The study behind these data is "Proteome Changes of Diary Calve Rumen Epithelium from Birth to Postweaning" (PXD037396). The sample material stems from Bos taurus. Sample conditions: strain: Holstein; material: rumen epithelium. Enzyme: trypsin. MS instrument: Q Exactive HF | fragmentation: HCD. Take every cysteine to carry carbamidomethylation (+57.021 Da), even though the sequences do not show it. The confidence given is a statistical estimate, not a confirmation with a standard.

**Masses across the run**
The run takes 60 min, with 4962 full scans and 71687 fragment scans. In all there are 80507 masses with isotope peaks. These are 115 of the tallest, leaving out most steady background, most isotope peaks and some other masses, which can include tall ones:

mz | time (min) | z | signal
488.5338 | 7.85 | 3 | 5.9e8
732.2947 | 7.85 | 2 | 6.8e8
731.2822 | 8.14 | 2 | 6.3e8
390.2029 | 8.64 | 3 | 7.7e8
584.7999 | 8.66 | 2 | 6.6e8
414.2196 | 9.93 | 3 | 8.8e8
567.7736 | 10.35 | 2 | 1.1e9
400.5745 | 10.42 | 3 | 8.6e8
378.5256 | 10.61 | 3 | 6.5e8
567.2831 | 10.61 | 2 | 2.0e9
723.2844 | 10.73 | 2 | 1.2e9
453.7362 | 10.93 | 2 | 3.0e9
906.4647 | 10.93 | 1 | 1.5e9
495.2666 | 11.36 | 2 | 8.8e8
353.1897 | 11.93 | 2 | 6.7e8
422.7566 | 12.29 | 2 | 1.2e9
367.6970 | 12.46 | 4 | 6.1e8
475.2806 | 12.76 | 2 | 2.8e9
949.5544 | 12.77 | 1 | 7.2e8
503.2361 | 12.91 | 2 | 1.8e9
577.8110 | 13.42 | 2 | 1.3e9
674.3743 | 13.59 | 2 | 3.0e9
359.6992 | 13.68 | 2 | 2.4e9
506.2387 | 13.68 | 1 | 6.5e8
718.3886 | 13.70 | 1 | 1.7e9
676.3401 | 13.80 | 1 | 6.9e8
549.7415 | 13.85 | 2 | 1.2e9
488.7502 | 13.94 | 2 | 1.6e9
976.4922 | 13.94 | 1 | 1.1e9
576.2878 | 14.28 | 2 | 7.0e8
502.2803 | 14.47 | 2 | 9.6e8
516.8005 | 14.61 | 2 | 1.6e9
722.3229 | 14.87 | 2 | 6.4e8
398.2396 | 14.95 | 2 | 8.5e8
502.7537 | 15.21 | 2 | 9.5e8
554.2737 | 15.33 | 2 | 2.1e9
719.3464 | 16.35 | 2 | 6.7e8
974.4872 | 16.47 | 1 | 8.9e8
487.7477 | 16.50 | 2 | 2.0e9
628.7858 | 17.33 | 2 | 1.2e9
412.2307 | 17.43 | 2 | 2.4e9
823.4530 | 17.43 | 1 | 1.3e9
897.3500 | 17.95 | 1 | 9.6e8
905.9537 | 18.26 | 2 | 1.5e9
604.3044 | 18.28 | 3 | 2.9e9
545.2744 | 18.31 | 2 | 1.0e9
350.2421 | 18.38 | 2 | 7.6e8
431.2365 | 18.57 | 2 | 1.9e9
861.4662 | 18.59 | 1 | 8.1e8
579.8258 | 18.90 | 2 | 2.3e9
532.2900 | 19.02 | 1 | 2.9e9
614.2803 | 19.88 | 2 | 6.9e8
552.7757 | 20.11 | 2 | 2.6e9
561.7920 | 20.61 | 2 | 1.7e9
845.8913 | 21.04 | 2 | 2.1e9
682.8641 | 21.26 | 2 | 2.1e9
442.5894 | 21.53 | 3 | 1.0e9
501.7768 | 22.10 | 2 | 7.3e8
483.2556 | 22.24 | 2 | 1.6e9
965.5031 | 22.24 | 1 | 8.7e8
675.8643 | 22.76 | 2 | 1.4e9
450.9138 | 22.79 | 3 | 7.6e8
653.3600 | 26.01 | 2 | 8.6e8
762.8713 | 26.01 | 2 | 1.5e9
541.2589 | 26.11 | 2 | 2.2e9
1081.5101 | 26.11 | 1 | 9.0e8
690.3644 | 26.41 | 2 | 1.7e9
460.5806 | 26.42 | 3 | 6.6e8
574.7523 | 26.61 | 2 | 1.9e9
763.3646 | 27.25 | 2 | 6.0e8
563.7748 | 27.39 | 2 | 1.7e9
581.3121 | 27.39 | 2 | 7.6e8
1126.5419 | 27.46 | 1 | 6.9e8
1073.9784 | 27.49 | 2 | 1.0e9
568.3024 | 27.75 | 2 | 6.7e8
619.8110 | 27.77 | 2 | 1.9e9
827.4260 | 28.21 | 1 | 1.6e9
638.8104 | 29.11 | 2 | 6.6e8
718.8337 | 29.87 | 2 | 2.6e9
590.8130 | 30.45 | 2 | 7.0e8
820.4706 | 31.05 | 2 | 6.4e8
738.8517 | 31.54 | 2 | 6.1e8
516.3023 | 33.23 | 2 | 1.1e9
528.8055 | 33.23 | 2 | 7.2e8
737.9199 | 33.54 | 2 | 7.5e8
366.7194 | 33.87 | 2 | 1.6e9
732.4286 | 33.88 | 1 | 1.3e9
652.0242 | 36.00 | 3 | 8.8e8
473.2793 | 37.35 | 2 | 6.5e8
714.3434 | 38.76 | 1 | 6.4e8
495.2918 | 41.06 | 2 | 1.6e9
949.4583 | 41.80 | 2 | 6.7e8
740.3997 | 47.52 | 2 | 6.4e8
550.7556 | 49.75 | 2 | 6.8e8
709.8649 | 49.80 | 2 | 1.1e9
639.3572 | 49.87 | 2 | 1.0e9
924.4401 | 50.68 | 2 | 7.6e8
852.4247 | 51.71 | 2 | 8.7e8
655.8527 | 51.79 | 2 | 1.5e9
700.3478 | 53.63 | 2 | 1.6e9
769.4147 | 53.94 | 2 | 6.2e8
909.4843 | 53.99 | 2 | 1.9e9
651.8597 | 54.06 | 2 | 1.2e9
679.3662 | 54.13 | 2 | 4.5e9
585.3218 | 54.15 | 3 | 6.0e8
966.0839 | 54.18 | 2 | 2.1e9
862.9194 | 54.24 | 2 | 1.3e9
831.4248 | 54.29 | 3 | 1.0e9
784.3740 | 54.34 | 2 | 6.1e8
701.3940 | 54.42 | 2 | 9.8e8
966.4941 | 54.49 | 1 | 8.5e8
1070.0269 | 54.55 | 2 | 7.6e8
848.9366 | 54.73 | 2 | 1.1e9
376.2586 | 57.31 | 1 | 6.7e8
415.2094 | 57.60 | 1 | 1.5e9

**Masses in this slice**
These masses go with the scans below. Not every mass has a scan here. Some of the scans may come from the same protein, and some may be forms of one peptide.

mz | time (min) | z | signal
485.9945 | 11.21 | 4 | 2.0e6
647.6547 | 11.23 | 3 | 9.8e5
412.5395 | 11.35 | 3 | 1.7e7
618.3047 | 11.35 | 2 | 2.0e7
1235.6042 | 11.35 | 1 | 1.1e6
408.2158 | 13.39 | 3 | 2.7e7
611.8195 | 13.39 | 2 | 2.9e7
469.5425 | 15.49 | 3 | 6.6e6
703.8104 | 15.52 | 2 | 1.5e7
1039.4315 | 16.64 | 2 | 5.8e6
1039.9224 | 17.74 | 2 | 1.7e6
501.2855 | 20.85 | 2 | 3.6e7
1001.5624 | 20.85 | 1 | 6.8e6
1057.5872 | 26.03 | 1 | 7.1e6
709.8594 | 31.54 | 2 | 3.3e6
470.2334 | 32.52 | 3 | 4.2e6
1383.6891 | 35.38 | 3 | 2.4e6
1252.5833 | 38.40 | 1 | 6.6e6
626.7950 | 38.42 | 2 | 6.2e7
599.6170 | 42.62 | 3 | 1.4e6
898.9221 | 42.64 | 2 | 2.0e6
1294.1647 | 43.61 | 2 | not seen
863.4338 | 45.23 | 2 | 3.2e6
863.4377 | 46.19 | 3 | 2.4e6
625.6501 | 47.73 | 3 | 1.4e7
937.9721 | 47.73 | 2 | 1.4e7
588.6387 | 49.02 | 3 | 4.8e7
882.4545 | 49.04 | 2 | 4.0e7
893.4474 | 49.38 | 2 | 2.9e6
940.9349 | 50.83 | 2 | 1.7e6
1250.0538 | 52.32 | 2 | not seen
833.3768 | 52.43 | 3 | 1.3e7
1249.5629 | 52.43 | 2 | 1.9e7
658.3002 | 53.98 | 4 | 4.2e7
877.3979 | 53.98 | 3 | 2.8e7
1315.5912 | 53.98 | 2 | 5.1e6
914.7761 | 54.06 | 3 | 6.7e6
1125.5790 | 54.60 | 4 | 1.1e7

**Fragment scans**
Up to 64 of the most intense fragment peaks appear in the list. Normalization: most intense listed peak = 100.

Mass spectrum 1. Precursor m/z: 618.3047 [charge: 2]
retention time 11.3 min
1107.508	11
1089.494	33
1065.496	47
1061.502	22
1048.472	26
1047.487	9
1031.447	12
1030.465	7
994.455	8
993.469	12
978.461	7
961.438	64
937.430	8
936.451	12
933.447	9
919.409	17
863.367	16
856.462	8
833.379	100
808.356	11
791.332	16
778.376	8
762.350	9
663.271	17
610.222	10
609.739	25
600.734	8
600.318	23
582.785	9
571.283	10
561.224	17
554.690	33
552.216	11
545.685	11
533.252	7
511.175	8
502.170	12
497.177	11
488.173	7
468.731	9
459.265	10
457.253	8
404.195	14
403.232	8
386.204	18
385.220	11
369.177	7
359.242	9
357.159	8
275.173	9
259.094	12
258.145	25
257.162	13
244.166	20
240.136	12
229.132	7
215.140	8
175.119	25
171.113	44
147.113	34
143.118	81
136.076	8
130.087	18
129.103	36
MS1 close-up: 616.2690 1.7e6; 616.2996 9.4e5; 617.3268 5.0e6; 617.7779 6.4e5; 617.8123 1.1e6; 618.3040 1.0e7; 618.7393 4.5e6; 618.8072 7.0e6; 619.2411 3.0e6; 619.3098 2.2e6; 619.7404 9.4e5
Leading candidate: AVEDRFDQQK (very strong, 99%)
Annotated peaks: 147.113 -> y1, 275.173 -> y2, 403.232 -> y3, 936.451 -> y7, 468.731 -> y7^2, 1065.496 -> y8, 533.252 -> y8^2, 582.785 -> y9^2, 171.113 -> b2, 571.283 -> b5, 833.379 -> b7, 961.438 -> b8, 1089.494 -> b9, 129.103 -> y1-H2O, 130.087 -> y1-NH3, 257.162 -> y2-H2O, 258.145 -> y2-NH3, 385.220 -> y3-H2O, 386.204 -> y3-NH3, 1047.487 -> y8-H2O, 1048.472 -> y8-NH3, 143.118 -> a2, 933.447 -> a8, 1061.502 -> a9

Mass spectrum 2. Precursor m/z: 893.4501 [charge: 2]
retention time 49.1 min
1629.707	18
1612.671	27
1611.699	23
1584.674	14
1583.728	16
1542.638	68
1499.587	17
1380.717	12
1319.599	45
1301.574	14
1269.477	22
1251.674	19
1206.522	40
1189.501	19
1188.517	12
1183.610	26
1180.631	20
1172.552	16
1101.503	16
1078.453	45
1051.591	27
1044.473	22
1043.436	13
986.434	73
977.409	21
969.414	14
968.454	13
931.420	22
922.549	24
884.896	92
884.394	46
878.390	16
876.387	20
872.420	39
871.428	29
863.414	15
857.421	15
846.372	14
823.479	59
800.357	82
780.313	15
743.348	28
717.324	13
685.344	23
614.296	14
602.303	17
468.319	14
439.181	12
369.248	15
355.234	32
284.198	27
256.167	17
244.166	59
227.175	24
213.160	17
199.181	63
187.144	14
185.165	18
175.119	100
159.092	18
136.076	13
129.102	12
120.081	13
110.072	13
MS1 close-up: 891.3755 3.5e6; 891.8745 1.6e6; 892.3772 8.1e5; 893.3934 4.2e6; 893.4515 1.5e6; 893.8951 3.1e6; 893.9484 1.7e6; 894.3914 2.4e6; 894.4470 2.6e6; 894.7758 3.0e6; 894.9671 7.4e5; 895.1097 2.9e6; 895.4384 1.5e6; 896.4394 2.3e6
Leading candidate: no peptide assigned

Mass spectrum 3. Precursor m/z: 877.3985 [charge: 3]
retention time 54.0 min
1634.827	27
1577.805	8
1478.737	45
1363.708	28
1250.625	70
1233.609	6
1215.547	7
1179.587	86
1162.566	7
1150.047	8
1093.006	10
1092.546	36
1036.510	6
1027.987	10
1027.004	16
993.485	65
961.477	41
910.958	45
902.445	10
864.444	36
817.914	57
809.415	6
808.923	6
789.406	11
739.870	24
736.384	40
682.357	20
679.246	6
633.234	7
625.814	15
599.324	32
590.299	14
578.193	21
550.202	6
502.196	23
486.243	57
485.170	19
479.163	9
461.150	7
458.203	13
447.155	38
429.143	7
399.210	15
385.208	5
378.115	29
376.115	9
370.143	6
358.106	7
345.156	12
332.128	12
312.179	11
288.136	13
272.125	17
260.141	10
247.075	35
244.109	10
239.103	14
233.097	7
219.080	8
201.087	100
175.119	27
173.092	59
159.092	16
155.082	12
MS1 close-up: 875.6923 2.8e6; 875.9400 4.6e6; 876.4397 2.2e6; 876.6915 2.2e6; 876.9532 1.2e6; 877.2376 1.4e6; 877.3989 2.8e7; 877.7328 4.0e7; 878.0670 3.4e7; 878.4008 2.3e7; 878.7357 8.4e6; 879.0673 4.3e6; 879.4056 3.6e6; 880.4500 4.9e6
Leading candidate: AEMDMMTWGVDLASVEQHISSHR (very strong, 99%)
Annotated peaks: 175.119 -> y1, 312.179 -> y2, 399.210 -> y3, 486.243 -> y4, 599.324 -> y5, 736.384 -> y6, 864.444 -> y7, 993.485 -> y8, 1092.546 -> y9, 1179.587 -> y10, 590.299 -> y10^2, 1250.625 -> y11, 625.814 -> y11^2, 1363.708 -> y12, 682.357 -> y12^2, 1478.737 -> y13, 739.870 -> y13^2, 1577.805 -> y14, 789.406 -> y14^2, 1634.827 -> y15, 817.914 -> y15^2, 910.958 -> y16^2, 961.477 -> y17^2, 1027.004 -> y18^2, 1150.047 -> y20^2, 1215.547 -> y21^2, 201.087 -> b2, 332.128 -> b3, 447.155 -> b4, 578.193 -> b5, 1162.566 -> y10-NH3, 1233.609 -> y11-NH3, 902.445 -> y16-NH3^2, 429.143 -> b4-H2O, 173.092 -> a2, 550.202 -> a5, 219.080 -> int MD-CO, 233.097 -> int MT, 244.109 -> int WG, 247.075 -> int MD, 260.141 -> int TW-CO, 272.125 -> int GVD, 288.136 -> int TW, 345.156 -> int TWG, 358.106 -> int EMD-H2O, 376.115 -> int EMD, 378.115 -> int MDM, 385.208 -> int GVDL, 458.203 -> int WGVD, 479.163 -> int DMMT, 159.092 -> immonium W

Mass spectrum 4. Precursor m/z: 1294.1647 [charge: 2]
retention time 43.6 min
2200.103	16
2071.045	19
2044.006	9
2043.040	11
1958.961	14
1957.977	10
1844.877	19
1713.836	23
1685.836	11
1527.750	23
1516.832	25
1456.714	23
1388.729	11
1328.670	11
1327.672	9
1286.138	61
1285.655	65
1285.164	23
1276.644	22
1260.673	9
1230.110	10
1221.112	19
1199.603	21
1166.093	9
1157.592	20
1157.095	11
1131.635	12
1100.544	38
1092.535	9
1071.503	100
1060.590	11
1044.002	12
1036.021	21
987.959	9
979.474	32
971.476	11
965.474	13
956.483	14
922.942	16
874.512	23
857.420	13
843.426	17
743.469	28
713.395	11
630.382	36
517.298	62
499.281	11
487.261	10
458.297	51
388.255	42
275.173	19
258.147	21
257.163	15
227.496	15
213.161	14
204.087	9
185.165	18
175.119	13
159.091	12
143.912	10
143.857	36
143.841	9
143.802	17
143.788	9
Leading candidate: VIETNRENDKQEAWMLIELQK (very strong, 99%)
Annotated peaks: 275.173 -> y2, 388.255 -> y3, 517.298 -> y4, 630.382 -> y5, 743.469 -> y6, 874.512 -> y7, 1060.590 -> y8, 1131.635 -> y9, 1260.673 -> y10, 1388.729 -> y11, 1516.832 -> y12, 213.161 -> b2, 713.395 -> b6, 956.483 -> b8, 1071.503 -> b9, 1199.603 -> b10, 1327.672 -> b11, 1456.714 -> b12, 1527.750 -> b13, 1713.836 -> b14, 857.420 -> b14^2, 1844.877 -> b15, 922.942 -> b15^2, 1957.977 -> b16, 979.474 -> b16^2, 2071.045 -> b17, 1036.021 -> b17^2, 2200.103 -> b18, 1100.544 -> b18^2, 1157.095 -> b19^2, 1221.112 -> b20^2, 257.163 -> y2-H2O, 258.147 -> y2-NH3, 499.281 -> y4-H2O, 185.165 -> a2, 1685.836 -> a14, 2043.040 -> a17, 1285.164 -> parent-H2O^2, 1285.655 -> parent-NH3^2, 487.261 -> int MLIE, 159.091 -> immonium W, 1157.592 -> b19^2+i, 1328.670 -> b11+i

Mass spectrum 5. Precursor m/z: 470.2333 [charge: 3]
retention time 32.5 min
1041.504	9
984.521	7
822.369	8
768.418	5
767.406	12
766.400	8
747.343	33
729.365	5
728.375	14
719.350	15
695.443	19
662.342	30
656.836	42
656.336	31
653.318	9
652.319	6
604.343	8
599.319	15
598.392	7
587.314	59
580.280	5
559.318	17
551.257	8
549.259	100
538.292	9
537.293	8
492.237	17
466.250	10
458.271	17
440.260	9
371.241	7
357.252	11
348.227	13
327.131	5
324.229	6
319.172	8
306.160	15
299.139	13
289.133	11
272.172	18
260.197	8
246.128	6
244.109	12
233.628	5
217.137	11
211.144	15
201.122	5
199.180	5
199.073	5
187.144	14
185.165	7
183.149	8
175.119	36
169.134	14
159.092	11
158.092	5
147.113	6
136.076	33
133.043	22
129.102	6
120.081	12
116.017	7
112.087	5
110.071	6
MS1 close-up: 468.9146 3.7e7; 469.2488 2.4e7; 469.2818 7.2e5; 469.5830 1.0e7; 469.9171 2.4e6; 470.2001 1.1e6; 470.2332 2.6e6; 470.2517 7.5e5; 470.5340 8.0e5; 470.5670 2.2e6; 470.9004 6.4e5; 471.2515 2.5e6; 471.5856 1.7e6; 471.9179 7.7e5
Leading candidate: RLTSECLGWMR (very strong, 99%)
Annotated peaks: 175.119 -> y1, 306.160 -> y2, 492.237 -> y3, 549.259 -> y4, 662.342 -> y5, 822.369 -> y6, 371.241 -> b3, 458.271 -> b4, 587.314 -> b5, 747.343 -> b6, 158.092 -> y1-NH3, 289.133 -> y2-NH3, 440.260 -> b4-H2O, 559.318 -> a5, 719.350 -> a6, 112.087 -> immonium R-NH3, 133.043 -> immonium C(cam), 159.092 -> immonium W

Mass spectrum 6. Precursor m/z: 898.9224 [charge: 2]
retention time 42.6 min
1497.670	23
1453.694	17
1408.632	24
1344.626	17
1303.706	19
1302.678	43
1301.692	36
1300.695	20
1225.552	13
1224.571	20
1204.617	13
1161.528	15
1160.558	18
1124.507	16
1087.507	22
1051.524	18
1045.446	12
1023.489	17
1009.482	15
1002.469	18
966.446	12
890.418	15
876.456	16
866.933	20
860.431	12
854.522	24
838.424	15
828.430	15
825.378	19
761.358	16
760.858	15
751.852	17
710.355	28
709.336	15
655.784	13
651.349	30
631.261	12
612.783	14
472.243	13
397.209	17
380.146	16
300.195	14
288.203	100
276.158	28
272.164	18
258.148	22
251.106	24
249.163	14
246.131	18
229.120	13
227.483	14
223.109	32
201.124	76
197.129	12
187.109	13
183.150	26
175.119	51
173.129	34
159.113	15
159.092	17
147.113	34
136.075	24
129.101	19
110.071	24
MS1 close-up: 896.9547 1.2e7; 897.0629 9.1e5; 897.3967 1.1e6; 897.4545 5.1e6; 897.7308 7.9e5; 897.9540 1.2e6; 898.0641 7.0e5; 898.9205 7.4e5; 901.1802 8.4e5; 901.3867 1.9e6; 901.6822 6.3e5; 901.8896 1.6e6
Leading candidate: SLVSWHYCM(+15.99)IDIEK (strong, 90%)
Annotated peaks: 147.113 -> y1, 276.158 -> y2, 1087.507 -> y8, 1224.571 -> y9, 612.783 -> y9^2, 1497.670 -> y11, 201.124 -> b2, 300.195 -> b3, 710.355 -> b6, 1408.632 -> b11, 761.358 -> b12^2, 258.148 -> y2-H2O, 860.431 -> y7-CH4SO, 1023.489 -> y8-CH4SO, 1160.558 -> y9-CH4SO, 173.129 -> a2, 866.933 -> parent-CH4SO^2, 890.418 -> parent-NH3^2, 110.071 -> immonium H, 136.075 -> immonium Y, 159.092 -> immonium W

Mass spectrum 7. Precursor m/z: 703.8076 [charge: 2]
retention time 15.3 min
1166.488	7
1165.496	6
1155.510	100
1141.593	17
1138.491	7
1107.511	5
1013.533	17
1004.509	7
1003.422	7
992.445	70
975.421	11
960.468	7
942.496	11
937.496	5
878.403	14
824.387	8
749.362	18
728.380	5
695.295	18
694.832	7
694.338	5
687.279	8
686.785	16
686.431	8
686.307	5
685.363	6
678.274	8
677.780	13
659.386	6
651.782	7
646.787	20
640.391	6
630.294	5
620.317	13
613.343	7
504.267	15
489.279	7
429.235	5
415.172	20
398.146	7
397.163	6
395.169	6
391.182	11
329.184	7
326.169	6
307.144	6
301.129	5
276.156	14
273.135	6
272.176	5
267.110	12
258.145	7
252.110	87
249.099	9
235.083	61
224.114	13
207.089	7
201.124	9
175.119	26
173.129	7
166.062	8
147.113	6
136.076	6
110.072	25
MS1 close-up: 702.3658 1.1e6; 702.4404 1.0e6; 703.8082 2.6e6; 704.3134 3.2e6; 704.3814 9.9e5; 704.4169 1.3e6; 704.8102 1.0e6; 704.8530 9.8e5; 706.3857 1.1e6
Leading candidate: NHYNEEMSNLR (very strong, 99%)
Annotated peaks: 175.119 -> y1, 489.279 -> y4, 620.317 -> y5, 749.362 -> y6, 878.403 -> y7, 992.445 -> y8, 1155.510 -> y9, 646.787 -> y10^2, 252.110 -> b2, 415.172 -> b3, 975.421 -> y8-NH3, 1138.491 -> y9-NH3, 235.083 -> b2-NH3, 397.163 -> b3-H2O, 398.146 -> b3-NH3, 224.114 -> a2, 695.295 -> parent-NH3^2, 273.135 -> int HY-CO, 301.129 -> int HY, 110.072 -> immonium H, 136.076 -> immonium Y

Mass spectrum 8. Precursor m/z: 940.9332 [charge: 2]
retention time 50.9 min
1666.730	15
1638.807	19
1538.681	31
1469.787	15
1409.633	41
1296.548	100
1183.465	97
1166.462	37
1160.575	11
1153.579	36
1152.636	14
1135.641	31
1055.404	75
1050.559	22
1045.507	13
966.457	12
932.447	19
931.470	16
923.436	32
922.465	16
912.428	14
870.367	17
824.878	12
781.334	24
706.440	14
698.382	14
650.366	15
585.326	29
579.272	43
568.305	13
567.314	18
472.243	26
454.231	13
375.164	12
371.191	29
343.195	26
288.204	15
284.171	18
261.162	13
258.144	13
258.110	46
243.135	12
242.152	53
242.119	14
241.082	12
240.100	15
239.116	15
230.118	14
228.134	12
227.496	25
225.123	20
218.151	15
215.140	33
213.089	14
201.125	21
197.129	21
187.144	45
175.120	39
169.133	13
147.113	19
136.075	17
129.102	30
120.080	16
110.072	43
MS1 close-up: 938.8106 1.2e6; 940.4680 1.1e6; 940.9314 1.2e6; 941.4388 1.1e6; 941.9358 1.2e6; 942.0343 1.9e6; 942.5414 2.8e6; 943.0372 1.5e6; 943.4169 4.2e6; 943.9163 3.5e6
Leading candidate: TIQELLQNCSDCLMR (very strong, 99%)
Annotated peaks: 175.120 -> y1, 579.272 -> y4, 781.334 -> y6, 1055.404 -> y8, 1183.465 -> y9, 1296.548 -> y10, 1409.633 -> y11, 1538.681 -> y12, 1666.730 -> y13, 215.140 -> b2, 343.195 -> b3, 472.243 -> b4, 585.326 -> b5, 1166.462 -> y9-NH3, 824.878 -> y13-H2O^2, 197.129 -> b2-H2O, 454.231 -> b4-H2O, 567.314 -> b5-H2O, 568.305 -> b5-NH3, 187.144 -> a2, 225.123 -> int EL-H2O, 240.100 -> int QE-H2O, 243.135 -> int EL, 258.110 -> int QE, 371.191 -> int IQE

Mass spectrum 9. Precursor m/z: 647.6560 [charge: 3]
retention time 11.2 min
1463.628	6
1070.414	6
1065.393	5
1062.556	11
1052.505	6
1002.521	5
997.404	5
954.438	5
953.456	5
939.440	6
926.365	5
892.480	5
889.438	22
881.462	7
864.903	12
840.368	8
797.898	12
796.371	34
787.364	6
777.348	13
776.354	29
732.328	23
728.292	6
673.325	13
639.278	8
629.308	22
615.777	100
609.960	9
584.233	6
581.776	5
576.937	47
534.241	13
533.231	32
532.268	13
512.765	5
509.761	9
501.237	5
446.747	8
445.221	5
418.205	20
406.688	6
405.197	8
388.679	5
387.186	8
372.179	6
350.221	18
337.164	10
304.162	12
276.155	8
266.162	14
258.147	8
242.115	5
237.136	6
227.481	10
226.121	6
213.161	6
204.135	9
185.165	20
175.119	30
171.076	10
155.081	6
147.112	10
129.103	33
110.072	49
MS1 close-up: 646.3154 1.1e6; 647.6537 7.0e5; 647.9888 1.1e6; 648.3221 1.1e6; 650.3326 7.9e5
Leading candidate: IVHKGDECILKDN(+0.98)NER (strong, 90%) or IVHKGDECILKDNN(+0.98)ER (very weak, 10%)
These differ only in where the modification sits.
Annotated peaks, taking the likeliest candidate: 175.119 -> y1, 304.162 -> y2, 418.205 -> y3, 533.231 -> y4, 776.354 -> y6, 388.679 -> y6^2, 889.438 -> y7, 445.221 -> y7^2, 1002.521 -> y8, 581.776 -> y9^2, 1463.628 -> y12, 732.328 -> y12^2, 796.371 -> y13^2, 864.903 -> y14^2, 576.937 -> y14^3, 609.960 -> y15^3, 213.161 -> b2, 350.221 -> b3, 939.440 -> b8, 1052.505 -> b9, 787.364 -> y13-H2O^2, 185.165 -> a2, 237.136 -> int VH, 266.162 -> int HK, 110.072 -> immonium H

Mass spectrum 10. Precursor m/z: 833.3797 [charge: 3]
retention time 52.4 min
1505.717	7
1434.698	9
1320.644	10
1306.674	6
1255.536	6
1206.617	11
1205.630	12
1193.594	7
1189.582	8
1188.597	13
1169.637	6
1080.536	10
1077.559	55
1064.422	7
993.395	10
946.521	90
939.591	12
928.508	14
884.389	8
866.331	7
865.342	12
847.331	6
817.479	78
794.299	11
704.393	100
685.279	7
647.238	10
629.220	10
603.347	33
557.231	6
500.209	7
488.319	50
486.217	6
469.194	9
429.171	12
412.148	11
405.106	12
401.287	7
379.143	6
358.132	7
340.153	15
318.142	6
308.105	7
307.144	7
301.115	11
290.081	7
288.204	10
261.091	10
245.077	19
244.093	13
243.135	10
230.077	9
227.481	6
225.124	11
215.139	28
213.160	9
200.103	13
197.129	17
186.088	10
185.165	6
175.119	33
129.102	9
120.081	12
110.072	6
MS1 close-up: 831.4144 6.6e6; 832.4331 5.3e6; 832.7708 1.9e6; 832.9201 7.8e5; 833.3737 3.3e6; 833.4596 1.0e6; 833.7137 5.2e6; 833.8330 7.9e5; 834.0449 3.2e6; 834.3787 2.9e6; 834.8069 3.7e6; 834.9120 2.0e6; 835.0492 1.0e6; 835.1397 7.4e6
Leading candidate: ELDECFAQANDQMEITDSLIR (very strong, 99%)
Annotated peaks: 175.119 -> y1, 288.204 -> y2, 401.287 -> y3, 488.319 -> y4, 603.347 -> y5, 704.393 -> y6, 817.479 -> y7, 946.521 -> y8, 1077.559 -> y9, 1205.630 -> y10, 1320.644 -> y11, 1434.698 -> y12, 1505.717 -> y13, 243.135 -> b2, 647.238 -> b5, 794.299 -> b6, 865.342 -> b7, 993.395 -> b8, 1064.422 -> b9, 928.508 -> y8-H2O, 1188.597 -> y10-NH3, 225.124 -> b2-H2O, 340.153 -> b3-H2O, 469.194 -> b4-H2O, 629.220 -> b5-H2O, 847.331 -> b7-H2O, 215.139 -> a2, 186.088 -> int AN, 200.103 -> int AQ, 230.077 -> int ND, 244.093 -> int DQ, 245.077 -> int DE, 261.091 -> int ME, 290.081 -> int EC, 301.115 -> int AND, 308.105 -> int CF, 379.143 -> int CFA, 405.106 -> int DEC, 429.171 -> int QAND, 120.081 -> immonium F

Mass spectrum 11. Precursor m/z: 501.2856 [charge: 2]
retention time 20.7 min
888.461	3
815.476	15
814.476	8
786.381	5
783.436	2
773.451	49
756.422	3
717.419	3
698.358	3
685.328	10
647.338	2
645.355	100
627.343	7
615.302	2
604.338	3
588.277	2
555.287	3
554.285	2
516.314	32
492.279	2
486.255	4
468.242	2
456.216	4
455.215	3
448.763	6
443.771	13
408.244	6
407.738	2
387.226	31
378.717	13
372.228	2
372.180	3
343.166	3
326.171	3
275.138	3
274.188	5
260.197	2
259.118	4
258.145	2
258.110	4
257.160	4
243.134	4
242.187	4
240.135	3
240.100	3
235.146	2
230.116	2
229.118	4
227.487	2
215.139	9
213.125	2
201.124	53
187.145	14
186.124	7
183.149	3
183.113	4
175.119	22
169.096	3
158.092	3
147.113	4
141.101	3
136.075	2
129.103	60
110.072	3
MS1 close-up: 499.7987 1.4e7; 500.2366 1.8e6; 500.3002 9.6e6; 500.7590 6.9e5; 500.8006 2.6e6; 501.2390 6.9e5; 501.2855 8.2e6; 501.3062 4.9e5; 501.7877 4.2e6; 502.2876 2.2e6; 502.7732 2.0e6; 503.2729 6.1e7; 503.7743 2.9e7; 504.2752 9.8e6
Leading candidate: DLKEEIVR (very strong, 99%)
Annotated peaks: 175.119 -> y1, 274.188 -> y2, 516.314 -> y4, 645.355 -> y5, 773.451 -> y6, 387.226 -> y6^2, 443.771 -> y7^2, 229.118 -> b2, 486.255 -> b4, 615.302 -> b5, 158.092 -> y1-NH3, 257.160 -> y2-NH3, 627.343 -> y5-H2O, 756.422 -> y6-NH3, 378.717 -> y6-NH3^2, 468.242 -> b4-H2O, 201.124 -> a2, 492.279 -> parent-H2O^2, 215.139 -> int EI-CO, 240.135 -> int KE-H2O, 242.187 -> int LK, 243.134 -> int EI, 258.145 -> int KE

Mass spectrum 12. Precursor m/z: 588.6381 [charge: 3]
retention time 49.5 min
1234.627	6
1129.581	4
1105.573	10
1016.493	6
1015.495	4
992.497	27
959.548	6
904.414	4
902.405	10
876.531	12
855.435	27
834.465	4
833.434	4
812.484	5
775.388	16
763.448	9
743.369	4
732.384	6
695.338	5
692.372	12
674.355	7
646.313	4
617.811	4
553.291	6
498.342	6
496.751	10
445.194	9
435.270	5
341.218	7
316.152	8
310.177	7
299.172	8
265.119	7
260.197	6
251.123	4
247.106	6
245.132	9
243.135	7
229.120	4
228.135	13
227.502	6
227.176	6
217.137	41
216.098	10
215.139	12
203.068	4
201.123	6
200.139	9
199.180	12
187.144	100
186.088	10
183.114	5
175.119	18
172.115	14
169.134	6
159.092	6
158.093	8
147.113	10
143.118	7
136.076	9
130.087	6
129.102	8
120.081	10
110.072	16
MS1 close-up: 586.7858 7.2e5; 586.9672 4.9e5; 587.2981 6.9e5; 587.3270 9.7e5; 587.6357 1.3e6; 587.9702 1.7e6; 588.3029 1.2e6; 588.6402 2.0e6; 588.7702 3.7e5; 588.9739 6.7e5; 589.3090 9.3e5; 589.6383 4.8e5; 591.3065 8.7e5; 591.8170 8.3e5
Leading candidate: TISDLELHYQEFIR (very strong, 99%)
Annotated peaks: 175.119 -> y1, 435.270 -> y3, 692.372 -> y5, 855.435 -> y6, 992.497 -> y7, 496.751 -> y7^2, 1105.573 -> y8, 553.291 -> y8^2, 1234.627 -> y9, 617.811 -> y9^2, 674.355 -> y10^2, 775.388 -> y12^2, 215.139 -> b2, 158.093 -> y1-NH3, 187.144 -> a2, 183.114 -> int IS-H2O, 201.123 -> int IS, 203.068 -> int SD, 229.120 -> int DL, 243.135 -> int LE, 316.152 -> int ISD, 445.194 -> int SDLE, 110.072 -> immonium H, 120.081 -> immonium F, 136.076 -> immonium Y

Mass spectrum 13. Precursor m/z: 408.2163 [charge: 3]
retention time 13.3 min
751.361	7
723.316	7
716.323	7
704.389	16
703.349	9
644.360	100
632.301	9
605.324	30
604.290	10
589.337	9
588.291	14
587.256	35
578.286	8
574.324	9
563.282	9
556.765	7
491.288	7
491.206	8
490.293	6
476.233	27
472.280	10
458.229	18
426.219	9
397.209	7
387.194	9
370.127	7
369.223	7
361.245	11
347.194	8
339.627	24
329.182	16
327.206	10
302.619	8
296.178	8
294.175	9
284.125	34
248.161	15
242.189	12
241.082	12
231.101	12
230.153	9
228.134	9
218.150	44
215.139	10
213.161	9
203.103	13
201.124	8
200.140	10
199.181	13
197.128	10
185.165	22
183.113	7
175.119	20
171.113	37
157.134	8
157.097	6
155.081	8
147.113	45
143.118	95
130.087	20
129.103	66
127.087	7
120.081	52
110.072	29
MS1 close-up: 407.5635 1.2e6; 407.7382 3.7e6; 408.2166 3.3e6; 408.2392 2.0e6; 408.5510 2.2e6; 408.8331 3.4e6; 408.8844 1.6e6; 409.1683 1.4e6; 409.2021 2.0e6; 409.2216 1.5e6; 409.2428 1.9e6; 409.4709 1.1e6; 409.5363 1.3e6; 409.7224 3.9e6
Leading candidate: LKTEFQEEAK (very strong, 99%)
Annotated peaks: 147.113 -> y1, 218.150 -> y2, 347.194 -> y3, 476.233 -> y4, 604.290 -> y5, 751.361 -> y6, 242.189 -> b2, 472.280 -> b4, 129.103 -> y1-H2O, 130.087 -> y1-NH3, 200.140 -> y2-H2O, 201.124 -> y2-NH3, 329.182 -> y3-H2O, 458.229 -> y4-H2O, 587.256 -> y5-NH3, 120.081 -> immonium F

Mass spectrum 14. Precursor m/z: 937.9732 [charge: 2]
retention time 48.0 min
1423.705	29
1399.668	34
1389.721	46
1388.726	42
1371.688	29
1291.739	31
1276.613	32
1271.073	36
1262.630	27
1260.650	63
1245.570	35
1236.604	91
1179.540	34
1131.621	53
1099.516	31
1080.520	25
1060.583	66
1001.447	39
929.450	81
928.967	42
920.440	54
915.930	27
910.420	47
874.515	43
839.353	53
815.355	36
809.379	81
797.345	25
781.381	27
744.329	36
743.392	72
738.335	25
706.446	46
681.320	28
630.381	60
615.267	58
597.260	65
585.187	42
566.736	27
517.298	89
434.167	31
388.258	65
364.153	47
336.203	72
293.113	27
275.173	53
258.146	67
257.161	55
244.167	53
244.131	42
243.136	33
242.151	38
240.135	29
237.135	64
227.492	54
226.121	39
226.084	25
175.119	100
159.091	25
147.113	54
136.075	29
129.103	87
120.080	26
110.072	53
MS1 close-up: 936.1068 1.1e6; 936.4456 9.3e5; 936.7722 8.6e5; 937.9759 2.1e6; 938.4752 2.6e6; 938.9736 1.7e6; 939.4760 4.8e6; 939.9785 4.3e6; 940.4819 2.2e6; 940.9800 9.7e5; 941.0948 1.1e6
Relative to scan 4, the neutral mass is about 712.38 Da lighter. The peaks in common include scan 4's y3, y4, y5, y7, y8, y9, y10 and y11. Moved by the same mass: scan 4's b12 to 744.329 (b6 here), b13 to 815.355 (b7 here), b14 to 1001.447 (b8 here), b16 to 1245.570 (b10 here).
Leading candidate: ENDKQEAWMLIELQK (very strong, 99%)
Annotated peaks: 147.113 -> y1, 275.173 -> y2, 388.258 -> y3, 517.298 -> y4, 630.381 -> y5, 874.515 -> y7, 1060.583 -> y8, 1131.621 -> y9, 1260.650 -> y10, 1388.726 -> y11, 615.267 -> b5, 744.329 -> b6, 815.355 -> b7, 1001.447 -> b8, 566.736 -> b9^2, 1245.570 -> b10, 129.103 -> y1-H2O, 257.161 -> y2-H2O, 258.146 -> y2-NH3, 1371.688 -> y11-NH3, 226.084 -> b2-H2O, 597.260 -> b5-H2O, 797.345 -> b7-H2O, 928.967 -> parent-H2O^2, 929.450 -> parent-NH3^2, 159.091 -> immonium W, 1389.721 -> y11+i

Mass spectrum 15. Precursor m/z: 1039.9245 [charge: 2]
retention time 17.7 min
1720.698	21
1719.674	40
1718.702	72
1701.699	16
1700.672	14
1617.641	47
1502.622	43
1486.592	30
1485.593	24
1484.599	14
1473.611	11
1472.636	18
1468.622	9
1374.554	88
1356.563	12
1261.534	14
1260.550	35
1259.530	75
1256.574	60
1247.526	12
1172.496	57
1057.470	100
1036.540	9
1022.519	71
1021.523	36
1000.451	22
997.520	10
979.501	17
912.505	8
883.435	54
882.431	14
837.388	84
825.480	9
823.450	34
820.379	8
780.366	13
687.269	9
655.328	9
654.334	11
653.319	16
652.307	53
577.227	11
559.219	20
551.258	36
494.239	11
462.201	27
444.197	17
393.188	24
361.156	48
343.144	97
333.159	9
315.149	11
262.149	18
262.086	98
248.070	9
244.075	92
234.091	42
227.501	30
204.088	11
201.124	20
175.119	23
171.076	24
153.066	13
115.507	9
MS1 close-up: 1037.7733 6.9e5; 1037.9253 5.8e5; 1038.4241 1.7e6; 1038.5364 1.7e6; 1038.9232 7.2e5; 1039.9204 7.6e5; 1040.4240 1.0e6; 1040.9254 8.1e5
Leading candidate: CTVTDQN(+0.98)SDGYGQTGTMSR (very strong, 99%)
Annotated peaks: 175.119 -> y1, 262.149 -> y2, 393.188 -> y3, 494.239 -> y4, 551.258 -> y5, 652.307 -> y6, 780.366 -> y7, 837.388 -> y8, 1000.451 -> y9, 1057.470 -> y10, 1172.496 -> y11, 1259.530 -> y12, 1374.554 -> y13, 1502.622 -> y14, 1617.641 -> y15, 1718.702 -> y16, 262.086 -> b2, 361.156 -> b3, 462.201 -> b4, 577.227 -> b5, 1356.563 -> y13-H2O, 1484.599 -> y14-H2O, 1485.593 -> y14-NH3, 1700.672 -> y16-H2O, 244.075 -> b2-H2O, 343.144 -> b3-H2O, 444.197 -> b4-H2O, 559.219 -> b5-H2O, 687.269 -> b6-H2O, 234.091 -> a2, 333.159 -> a3, 201.124 -> int TV, 1486.592 -> y14-NH3+i

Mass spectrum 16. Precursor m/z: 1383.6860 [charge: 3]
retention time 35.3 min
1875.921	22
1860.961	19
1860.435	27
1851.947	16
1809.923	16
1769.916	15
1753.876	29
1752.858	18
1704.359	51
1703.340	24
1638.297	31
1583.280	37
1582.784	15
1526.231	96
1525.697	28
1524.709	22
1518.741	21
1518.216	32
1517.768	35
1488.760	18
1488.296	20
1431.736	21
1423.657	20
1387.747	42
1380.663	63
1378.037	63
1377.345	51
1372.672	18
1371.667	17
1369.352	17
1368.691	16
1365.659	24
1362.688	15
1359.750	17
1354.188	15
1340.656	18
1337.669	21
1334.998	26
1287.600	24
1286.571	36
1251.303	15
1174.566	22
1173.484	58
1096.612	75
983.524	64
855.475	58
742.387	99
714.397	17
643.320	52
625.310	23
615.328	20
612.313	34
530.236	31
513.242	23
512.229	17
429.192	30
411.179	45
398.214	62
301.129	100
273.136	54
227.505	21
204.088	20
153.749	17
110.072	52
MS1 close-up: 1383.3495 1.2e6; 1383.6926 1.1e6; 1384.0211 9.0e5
Leading candidate: HYQTLVIQLPGHPQHQTVTTTEITHLGTCQDVN(+0.98)HNK picked at isotope +2 (strong, 85%)
Annotated peaks: 398.214 -> y3, 513.242 -> y4, 612.313 -> y5, 1173.484 -> y10, 1286.571 -> y11, 1423.657 -> y12, 1524.709 -> y13, 1380.663 -> y24^2, 1526.231 -> y27^2, 1582.784 -> y28^2, 1703.340 -> y30^2, 1752.858 -> y31^2, 301.129 -> b2, 429.192 -> b3, 530.236 -> b4, 643.320 -> b5, 742.387 -> b6, 855.475 -> b7, 983.524 -> b8, 1096.612 -> b9, 1387.747 -> b12, 1362.688 -> b24^2, 1371.667 -> y24-H2O^2, 411.179 -> b3-H2O, 512.229 -> b4-H2O, 625.310 -> b5-H2O, 1860.961 -> b16-NH3, 1354.188 -> b24-NH3^2, 1638.297 -> b29-NH3^2, 273.136 -> a2, 615.328 -> a5, 714.397 -> a6, 1359.750 -> a12, 1377.345 -> parent-NH3^3, 110.072 -> immonium H, 1583.280 -> y28^2+i

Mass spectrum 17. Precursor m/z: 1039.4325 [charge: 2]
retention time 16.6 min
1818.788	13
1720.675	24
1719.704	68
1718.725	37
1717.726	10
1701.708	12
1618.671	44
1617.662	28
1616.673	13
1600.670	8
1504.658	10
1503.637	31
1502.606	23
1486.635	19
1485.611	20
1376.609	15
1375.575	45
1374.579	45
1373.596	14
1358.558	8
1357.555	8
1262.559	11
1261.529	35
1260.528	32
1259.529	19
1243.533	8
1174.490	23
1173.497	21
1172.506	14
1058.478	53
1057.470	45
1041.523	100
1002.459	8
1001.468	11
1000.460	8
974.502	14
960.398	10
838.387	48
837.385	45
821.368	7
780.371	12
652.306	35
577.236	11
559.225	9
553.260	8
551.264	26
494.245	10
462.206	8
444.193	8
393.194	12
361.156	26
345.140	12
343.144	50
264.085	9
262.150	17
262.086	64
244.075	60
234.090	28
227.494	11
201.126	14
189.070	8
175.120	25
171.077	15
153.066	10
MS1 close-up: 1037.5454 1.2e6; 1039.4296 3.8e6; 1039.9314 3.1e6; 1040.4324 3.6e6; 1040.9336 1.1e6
Against scan 15, the neutral mass is about 0.98 Da lighter. The peaks in common include scan 15's y5, y6, y7, y8, y9, y10, y11 and y12. Moved by the same mass: that scan's y13 to 1373.596, y15 to 1616.673, y16 to 1717.726.
Leading candidate: CTVTDQNSDGYGQTGTMSR (very strong, 99%)
Annotated peaks: 175.120 -> y1, 262.150 -> y2, 393.194 -> y3, 494.245 -> y4, 551.264 -> y5, 652.306 -> y6, 780.371 -> y7, 837.385 -> y8, 1000.460 -> y9, 1057.470 -> y10, 1172.506 -> y11, 1259.529 -> y12, 1373.596 -> y13, 1616.673 -> y15, 1717.726 -> y16, 262.086 -> b2, 361.156 -> b3, 462.206 -> b4, 577.236 -> b5, 244.075 -> b2-H2O, 343.144 -> b3-H2O, 444.193 -> b4-H2O, 559.225 -> b5-H2O, 234.090 -> a2, 345.140 -> int TDQ, 1058.478 -> y10+i

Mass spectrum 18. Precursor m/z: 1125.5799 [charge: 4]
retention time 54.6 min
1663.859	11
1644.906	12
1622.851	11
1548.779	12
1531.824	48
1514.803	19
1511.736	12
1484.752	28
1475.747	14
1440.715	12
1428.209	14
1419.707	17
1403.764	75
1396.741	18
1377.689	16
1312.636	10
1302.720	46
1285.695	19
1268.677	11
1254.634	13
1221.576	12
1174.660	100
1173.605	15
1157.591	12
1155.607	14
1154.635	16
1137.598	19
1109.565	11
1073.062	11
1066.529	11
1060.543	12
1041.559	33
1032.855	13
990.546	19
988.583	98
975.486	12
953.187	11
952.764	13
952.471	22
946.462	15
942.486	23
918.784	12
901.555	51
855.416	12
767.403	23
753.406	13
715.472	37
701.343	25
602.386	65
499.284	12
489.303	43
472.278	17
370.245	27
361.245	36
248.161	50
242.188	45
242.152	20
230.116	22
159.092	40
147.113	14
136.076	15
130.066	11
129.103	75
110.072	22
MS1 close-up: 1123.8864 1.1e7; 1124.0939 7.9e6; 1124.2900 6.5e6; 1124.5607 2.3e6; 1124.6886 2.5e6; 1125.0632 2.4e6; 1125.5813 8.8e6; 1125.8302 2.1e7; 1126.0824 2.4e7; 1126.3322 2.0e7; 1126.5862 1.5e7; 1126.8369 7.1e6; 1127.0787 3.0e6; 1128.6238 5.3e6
Leading candidate: LKQESDQLVLNQHPASDKIEAYMDTLQTQWSWILQITK (very strong, 99%)
Annotated peaks: 147.113 -> y1, 248.161 -> y2, 361.245 -> y3, 489.303 -> y4, 602.386 -> y5, 715.472 -> y6, 901.555 -> y7, 988.583 -> y8, 1174.660 -> y9, 1302.720 -> y10, 1403.764 -> y11, 1531.824 -> y12, 1644.906 -> y13, 242.188 -> b2, 370.245 -> b3, 499.284 -> b4, 701.343 -> b6, 942.486 -> b8, 1041.559 -> b9, 1154.635 -> b10, 1268.677 -> b11, 1396.741 -> b12, 767.403 -> b13^2, 952.471 -> b17^2, 1073.062 -> b19^2, 1137.598 -> b20^2, 1254.634 -> b22^2, 1377.689 -> b24^2, 918.784 -> b24^3, 1428.209 -> b25^2, 1484.752 -> b26^2, 1548.779 -> b27^2, 1032.855 -> b27^3, 1066.529 -> b28^3, 129.103 -> y1-H2O, 472.278 -> y4-NH3, 1285.695 -> y10-NH3, 1514.803 -> y12-NH3, 1475.747 -> b26-H2O^2, 242.152 -> int QL, 110.072 -> immonium H, 136.076 -> immonium Y, 159.092 -> immonium W

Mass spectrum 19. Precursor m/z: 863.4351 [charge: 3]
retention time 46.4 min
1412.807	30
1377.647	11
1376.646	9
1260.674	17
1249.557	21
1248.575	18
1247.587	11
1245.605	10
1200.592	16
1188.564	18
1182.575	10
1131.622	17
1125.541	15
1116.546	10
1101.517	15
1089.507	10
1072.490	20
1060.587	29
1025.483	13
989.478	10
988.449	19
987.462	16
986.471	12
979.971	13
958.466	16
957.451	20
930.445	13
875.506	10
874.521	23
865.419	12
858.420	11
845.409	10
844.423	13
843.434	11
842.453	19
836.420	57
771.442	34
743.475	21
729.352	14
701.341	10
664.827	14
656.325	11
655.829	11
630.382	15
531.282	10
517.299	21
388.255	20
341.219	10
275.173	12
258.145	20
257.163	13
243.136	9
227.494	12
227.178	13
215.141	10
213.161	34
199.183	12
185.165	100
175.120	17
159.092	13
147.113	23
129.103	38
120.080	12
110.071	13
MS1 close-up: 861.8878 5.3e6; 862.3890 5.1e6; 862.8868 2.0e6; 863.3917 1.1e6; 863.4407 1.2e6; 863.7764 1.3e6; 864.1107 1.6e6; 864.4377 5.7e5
Relative to scan 4, this peptide measures about 0.97 Da heavier. Recurring here: that scan's y3, y4, y5, y6, y7, y8, y9 and y10. Shifted by that mass, divided by the ion's charge: that scan's b8 to 957.451, b9 to 1072.490, b10 to 1200.592, b16^2 to 979.971.
Leading candidate: VIETN(+0.98)RENDKQEAWMLIELQK (weak, 55%) or VIETNREN(+0.98)DKQEAWMLIELQK (weak, 40%)
These differ only in where the modification sits.
Annotated peaks, taking the likeliest candidate: 147.113 -> y1, 275.173 -> y2, 388.255 -> y3, 517.299 -> y4, 630.382 -> y5, 743.475 -> y6, 874.521 -> y7, 1060.587 -> y8, 1131.622 -> y9, 1260.674 -> y10, 1188.564 -> y19^2, 213.161 -> b2, 843.434 -> b7, 957.451 -> b8, 1072.490 -> b9, 1200.592 -> b10, 664.827 -> b11^2, 729.352 -> b12^2, 979.971 -> b16^2, 129.103 -> y1-H2O, 257.163 -> y2-H2O, 258.145 -> y2-NH3, 1182.575 -> b10-H2O, 655.829 -> b11-H2O^2, 656.325 -> b11-NH3^2, 185.165 -> a2, 199.183 -> int LI-CO, 215.141 -> int IE-CO, 227.178 -> int LI, 243.136 -> int IE, 159.092 -> immonium W

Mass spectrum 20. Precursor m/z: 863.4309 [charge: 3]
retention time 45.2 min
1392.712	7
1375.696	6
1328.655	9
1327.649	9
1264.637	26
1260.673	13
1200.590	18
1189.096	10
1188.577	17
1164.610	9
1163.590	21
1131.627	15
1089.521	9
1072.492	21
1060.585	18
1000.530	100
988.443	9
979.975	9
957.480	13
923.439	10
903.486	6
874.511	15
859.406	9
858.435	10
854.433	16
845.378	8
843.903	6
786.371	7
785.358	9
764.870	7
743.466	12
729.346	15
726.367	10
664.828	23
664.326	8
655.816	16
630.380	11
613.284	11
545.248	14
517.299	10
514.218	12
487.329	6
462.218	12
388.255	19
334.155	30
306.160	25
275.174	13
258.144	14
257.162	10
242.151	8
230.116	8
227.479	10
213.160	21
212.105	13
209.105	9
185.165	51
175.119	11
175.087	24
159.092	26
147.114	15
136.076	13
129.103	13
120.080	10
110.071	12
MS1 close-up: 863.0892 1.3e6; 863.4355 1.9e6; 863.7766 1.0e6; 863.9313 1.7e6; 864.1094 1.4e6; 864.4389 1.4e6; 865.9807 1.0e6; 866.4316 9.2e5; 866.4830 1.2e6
Against scan 4, this peptide measures about 0.96 Da heavier. Shared peaks include scan 4's y3, y4, y5, y6, y7, y8, y9 and y10. Moved by the same mass, divided by the ion's charge: that scan's b11 to 1328.655, b15^2 to 923.439, b16^2 to 979.975.
Leading candidate: VIETNREN(+0.98)DKQEAWMLIELQK (weak, 55%) or VIETN(+0.98)RENDKQEAWMLIELQK (very weak, 30%)
These differ only in where the modification sits.
Annotated peaks, taking the likeliest candidate: 147.114 -> y1, 275.174 -> y2, 388.255 -> y3, 517.299 -> y4, 630.380 -> y5, 743.466 -> y6, 874.511 -> y7, 1060.585 -> y8, 1131.627 -> y9, 1260.673 -> y10, 1188.577 -> y19^2, 213.160 -> b2, 957.480 -> b8, 1072.492 -> b9, 1200.590 -> b10, 1328.655 -> b11, 664.828 -> b11^2, 729.346 -> b12^2, 764.870 -> b13^2, 923.439 -> b15^2, 979.975 -> b16^2, 129.103 -> y1-H2O, 257.162 -> y2-H2O, 258.144 -> y2-NH3, 655.816 -> b11-H2O^2, 185.165 -> a2, 242.151 -> int LQ, 159.092 -> immonium W

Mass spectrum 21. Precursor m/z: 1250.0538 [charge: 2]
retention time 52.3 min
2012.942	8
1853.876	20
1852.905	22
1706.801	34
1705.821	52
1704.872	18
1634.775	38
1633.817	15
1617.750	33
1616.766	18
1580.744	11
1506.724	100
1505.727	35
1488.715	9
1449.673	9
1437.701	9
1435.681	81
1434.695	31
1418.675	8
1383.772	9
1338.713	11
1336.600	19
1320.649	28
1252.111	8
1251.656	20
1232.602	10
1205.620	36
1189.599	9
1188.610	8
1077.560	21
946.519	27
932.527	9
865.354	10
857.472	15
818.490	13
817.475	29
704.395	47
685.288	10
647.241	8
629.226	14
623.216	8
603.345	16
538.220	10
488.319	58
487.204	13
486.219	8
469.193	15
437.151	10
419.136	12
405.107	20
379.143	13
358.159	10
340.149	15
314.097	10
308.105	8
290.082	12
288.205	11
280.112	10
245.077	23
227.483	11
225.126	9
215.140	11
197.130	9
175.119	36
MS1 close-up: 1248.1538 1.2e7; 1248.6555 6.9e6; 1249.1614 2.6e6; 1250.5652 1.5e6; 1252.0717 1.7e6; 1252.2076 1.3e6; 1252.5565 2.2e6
Compared with scan 10, the neutral mass is about 0.98 Da heavier. Shared peaks include scan 10's y4, y5, y6, y7, y8, y9, y10 and y11. Moved by the same mass: that scan's y12 to 1435.681, y13 to 1506.724.
Leading candidate: ELDECFAQAN(+0.98)DQMEITDSLIR (moderate, 75%) or ELDECFAQ(+0.98)ANDQMEITDSLIR (very weak, 20%)
These differ only in where the modification sits.
Annotated peaks, taking the likeliest candidate: 175.119 -> y1, 288.205 -> y2, 488.319 -> y4, 603.345 -> y5, 704.395 -> y6, 817.475 -> y7, 946.519 -> y8, 1077.560 -> y9, 1205.620 -> y10, 1320.649 -> y11, 1435.681 -> y12, 1506.724 -> y13, 1634.775 -> y14, 1705.821 -> y15, 1852.905 -> y16, 2012.942 -> y17, 358.159 -> b3, 487.204 -> b4, 647.241 -> b5, 865.354 -> b7, 1188.610 -> y10-NH3, 1418.675 -> y12-NH3, 1488.715 -> y13-H2O, 1616.766 -> y14-H2O, 1617.750 -> y14-NH3, 225.126 -> b2-H2O, 340.149 -> b3-H2O, 469.193 -> b4-H2O, 629.226 -> b5-H2O, 215.140 -> a2, 245.077 -> int DE, 280.112 -> int CF-CO, 290.082 -> int EC, 308.105 -> int CF, 379.143 -> int CFA, 405.107 -> int DEC, 419.136 -> int ECF-H2O, 437.151 -> int ECF

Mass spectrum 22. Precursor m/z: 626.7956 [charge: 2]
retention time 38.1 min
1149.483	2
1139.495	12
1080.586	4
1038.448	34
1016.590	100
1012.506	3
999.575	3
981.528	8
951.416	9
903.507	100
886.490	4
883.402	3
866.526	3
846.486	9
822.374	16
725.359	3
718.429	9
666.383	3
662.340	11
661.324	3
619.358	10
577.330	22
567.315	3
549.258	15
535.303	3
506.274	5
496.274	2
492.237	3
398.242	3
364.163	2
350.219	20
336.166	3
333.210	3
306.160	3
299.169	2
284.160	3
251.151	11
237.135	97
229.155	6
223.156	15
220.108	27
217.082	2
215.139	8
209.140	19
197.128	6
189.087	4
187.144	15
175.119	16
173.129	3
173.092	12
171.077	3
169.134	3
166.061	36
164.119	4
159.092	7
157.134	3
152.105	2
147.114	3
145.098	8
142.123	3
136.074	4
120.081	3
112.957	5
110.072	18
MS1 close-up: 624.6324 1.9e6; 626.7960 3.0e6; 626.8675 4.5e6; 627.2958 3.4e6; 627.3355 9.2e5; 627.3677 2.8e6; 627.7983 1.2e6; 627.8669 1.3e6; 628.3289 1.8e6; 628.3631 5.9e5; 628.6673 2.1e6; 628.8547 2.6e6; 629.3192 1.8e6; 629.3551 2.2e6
Compared with scan 5, this peptide measures about 156.10 Da lighter. Recurring here: scan 5's y1, y2, y3, y4, y5 and y6. Moved by the same mass: that scan's b3 to 215.139 (b2 here).
Leading candidate: LTSECLGWMR (very strong, 99%)
Annotated peaks: 175.119 -> y1, 306.160 -> y2, 492.237 -> y3, 549.258 -> y4, 662.340 -> y5, 822.374 -> y6, 951.416 -> y7, 1038.448 -> y8, 1139.495 -> y9, 215.139 -> b2, 197.128 -> b2-H2O, 284.160 -> b3-H2O, 187.144 -> a2, 159.092 -> immonium W
Apparently also in the isolation window: TAVDSLVAYSVK [z=2] - 147.114 -> y1, 173.092 -> b2, 333.210 -> y3, 496.274 -> y4, 567.315 -> y5, 666.383 -> y6, 981.528 -> y9, 1080.586 -> y10

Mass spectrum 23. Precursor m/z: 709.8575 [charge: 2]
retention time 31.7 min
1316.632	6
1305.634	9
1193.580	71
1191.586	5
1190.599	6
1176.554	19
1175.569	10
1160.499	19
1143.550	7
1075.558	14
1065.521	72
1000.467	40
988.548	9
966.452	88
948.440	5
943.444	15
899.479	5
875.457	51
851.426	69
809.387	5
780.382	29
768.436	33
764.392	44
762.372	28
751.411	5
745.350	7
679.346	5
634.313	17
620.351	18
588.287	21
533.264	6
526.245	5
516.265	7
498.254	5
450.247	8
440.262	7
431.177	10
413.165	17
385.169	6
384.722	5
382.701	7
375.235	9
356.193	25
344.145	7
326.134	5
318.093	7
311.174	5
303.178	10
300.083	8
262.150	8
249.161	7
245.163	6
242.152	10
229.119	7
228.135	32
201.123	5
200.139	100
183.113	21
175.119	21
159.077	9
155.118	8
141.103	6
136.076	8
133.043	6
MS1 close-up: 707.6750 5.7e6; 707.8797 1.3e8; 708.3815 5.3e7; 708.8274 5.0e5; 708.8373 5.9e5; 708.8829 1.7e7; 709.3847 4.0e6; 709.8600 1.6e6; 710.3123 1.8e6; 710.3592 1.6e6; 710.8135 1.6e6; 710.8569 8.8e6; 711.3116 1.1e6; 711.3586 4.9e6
Leading candidate: LN(+0.98)DSILQTTEQR (very strong, 98%)
Annotated peaks: 175.119 -> y1, 303.178 -> y2, 533.264 -> y4, 634.313 -> y5, 762.372 -> y6, 875.457 -> y7, 988.548 -> y8, 1075.558 -> y9, 1190.599 -> y10, 1305.634 -> y11, 229.119 -> b2, 344.145 -> b3, 431.177 -> b4, 745.350 -> y6-NH3, 326.134 -> b3-H2O, 413.165 -> b4-H2O, 526.245 -> b5-H2O, 201.123 -> a2, 300.083 -> int N(+0.98)DS-H2O, 318.093 -> int N(+0.98)DS

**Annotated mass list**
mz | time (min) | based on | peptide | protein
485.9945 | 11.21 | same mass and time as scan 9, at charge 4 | IVHKGDECILKDN(+0.98)NER (site uncertain) | DSP
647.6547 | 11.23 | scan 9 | IVHKGDECILKDN(+0.98)NER (site uncertain) | DSP
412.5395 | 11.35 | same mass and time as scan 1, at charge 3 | AVEDRFDQQK | DSP
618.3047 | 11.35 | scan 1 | AVEDRFDQQK | DSP
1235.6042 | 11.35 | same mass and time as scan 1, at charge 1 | AVEDRFDQQK | DSP
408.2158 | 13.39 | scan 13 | LKTEFQEEAK | DSP
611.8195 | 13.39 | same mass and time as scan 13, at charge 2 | LKTEFQEEAK | DSP
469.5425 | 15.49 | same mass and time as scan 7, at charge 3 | NHYNEEMSNLR | DSP
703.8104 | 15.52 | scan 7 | NHYNEEMSNLR | DSP
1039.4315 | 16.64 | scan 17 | CTVTDQNSDGYGQTGTMSR | DSP
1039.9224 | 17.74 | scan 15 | CTVTDQN(+0.98)SDGYGQTGTMSR | DSP
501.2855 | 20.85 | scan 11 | DLKEEIVR | DSP
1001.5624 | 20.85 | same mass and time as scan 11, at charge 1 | DLKEEIVR | DSP
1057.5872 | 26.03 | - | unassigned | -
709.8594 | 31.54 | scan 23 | LN(+0.98)DSILQTTEQR | DSP
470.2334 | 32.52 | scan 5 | RLTSECLGWMR | DSP
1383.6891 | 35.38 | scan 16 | HYQTLVIQLPGHPQHQTVTTTEITHLGTCQDVN(+0.98)HNK picked at isotope +2 | DSP
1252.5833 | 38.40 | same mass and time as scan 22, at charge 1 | LTSECLGWMR | DSP
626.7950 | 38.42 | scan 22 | LTSECLGWMR | DSP
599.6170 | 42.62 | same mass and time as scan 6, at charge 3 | SLVSWHYCM(+15.99)IDIEK | DSP
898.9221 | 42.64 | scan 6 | SLVSWHYCM(+15.99)IDIEK | DSP
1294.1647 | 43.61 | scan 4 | VIETNRENDKQEAWMLIELQK | DSP
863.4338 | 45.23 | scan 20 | VIETNREN(+0.98)DKQEAWMLIELQK (site uncertain) | DSP
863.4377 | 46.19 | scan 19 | VIETN(+0.98)RENDKQEAWMLIELQK (site uncertain) | DSP
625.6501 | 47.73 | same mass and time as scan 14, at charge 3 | ENDKQEAWMLIELQK | DSP
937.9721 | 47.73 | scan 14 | ENDKQEAWMLIELQK | DSP
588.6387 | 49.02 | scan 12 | TISDLELHYQEFIR | DSP
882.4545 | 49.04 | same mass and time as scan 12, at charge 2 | TISDLELHYQEFIR | DSP
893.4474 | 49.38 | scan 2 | unassigned | -
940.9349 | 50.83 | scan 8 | TIQELLQNCSDCLMR | DSP
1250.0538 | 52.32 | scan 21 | ELDECFAQAN(+0.98)DQMEITDSLIR (site uncertain) | DSP
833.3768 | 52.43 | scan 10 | ELDECFAQANDQMEITDSLIR | DSP
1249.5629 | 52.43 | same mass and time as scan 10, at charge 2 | ELDECFAQANDQMEITDSLIR | DSP
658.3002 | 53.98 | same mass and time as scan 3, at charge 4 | AEMDMMTWGVDLASVEQHISSHR | DSP
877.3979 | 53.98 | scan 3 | AEMDMMTWGVDLASVEQHISSHR | DSP
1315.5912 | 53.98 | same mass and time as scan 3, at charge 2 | AEMDMMTWGVDLASVEQHISSHR | DSP
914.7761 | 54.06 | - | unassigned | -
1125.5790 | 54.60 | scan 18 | LKQESDQLVLNQHPASDKIEAYMDTLQTQWSWILQITK | DSP

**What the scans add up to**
- Scans 1, 3, 4, 5, 6, 7, 8, 9, 10, 11, 12, 13, 14, 15, 16, 17, 18, 19, 20, 21, 22 and 23: 18 peptides of Desmoplakin (DSP, E1BKT9). These scans cover residues 56-74, 80-94, 116-136, 196-206, 210-232, 339-376, 485-500, 556-569, 589-602, 628-684, 1137-1146, 1207-1217, 1258-1277 and 1340-1349 of its 2889 residues.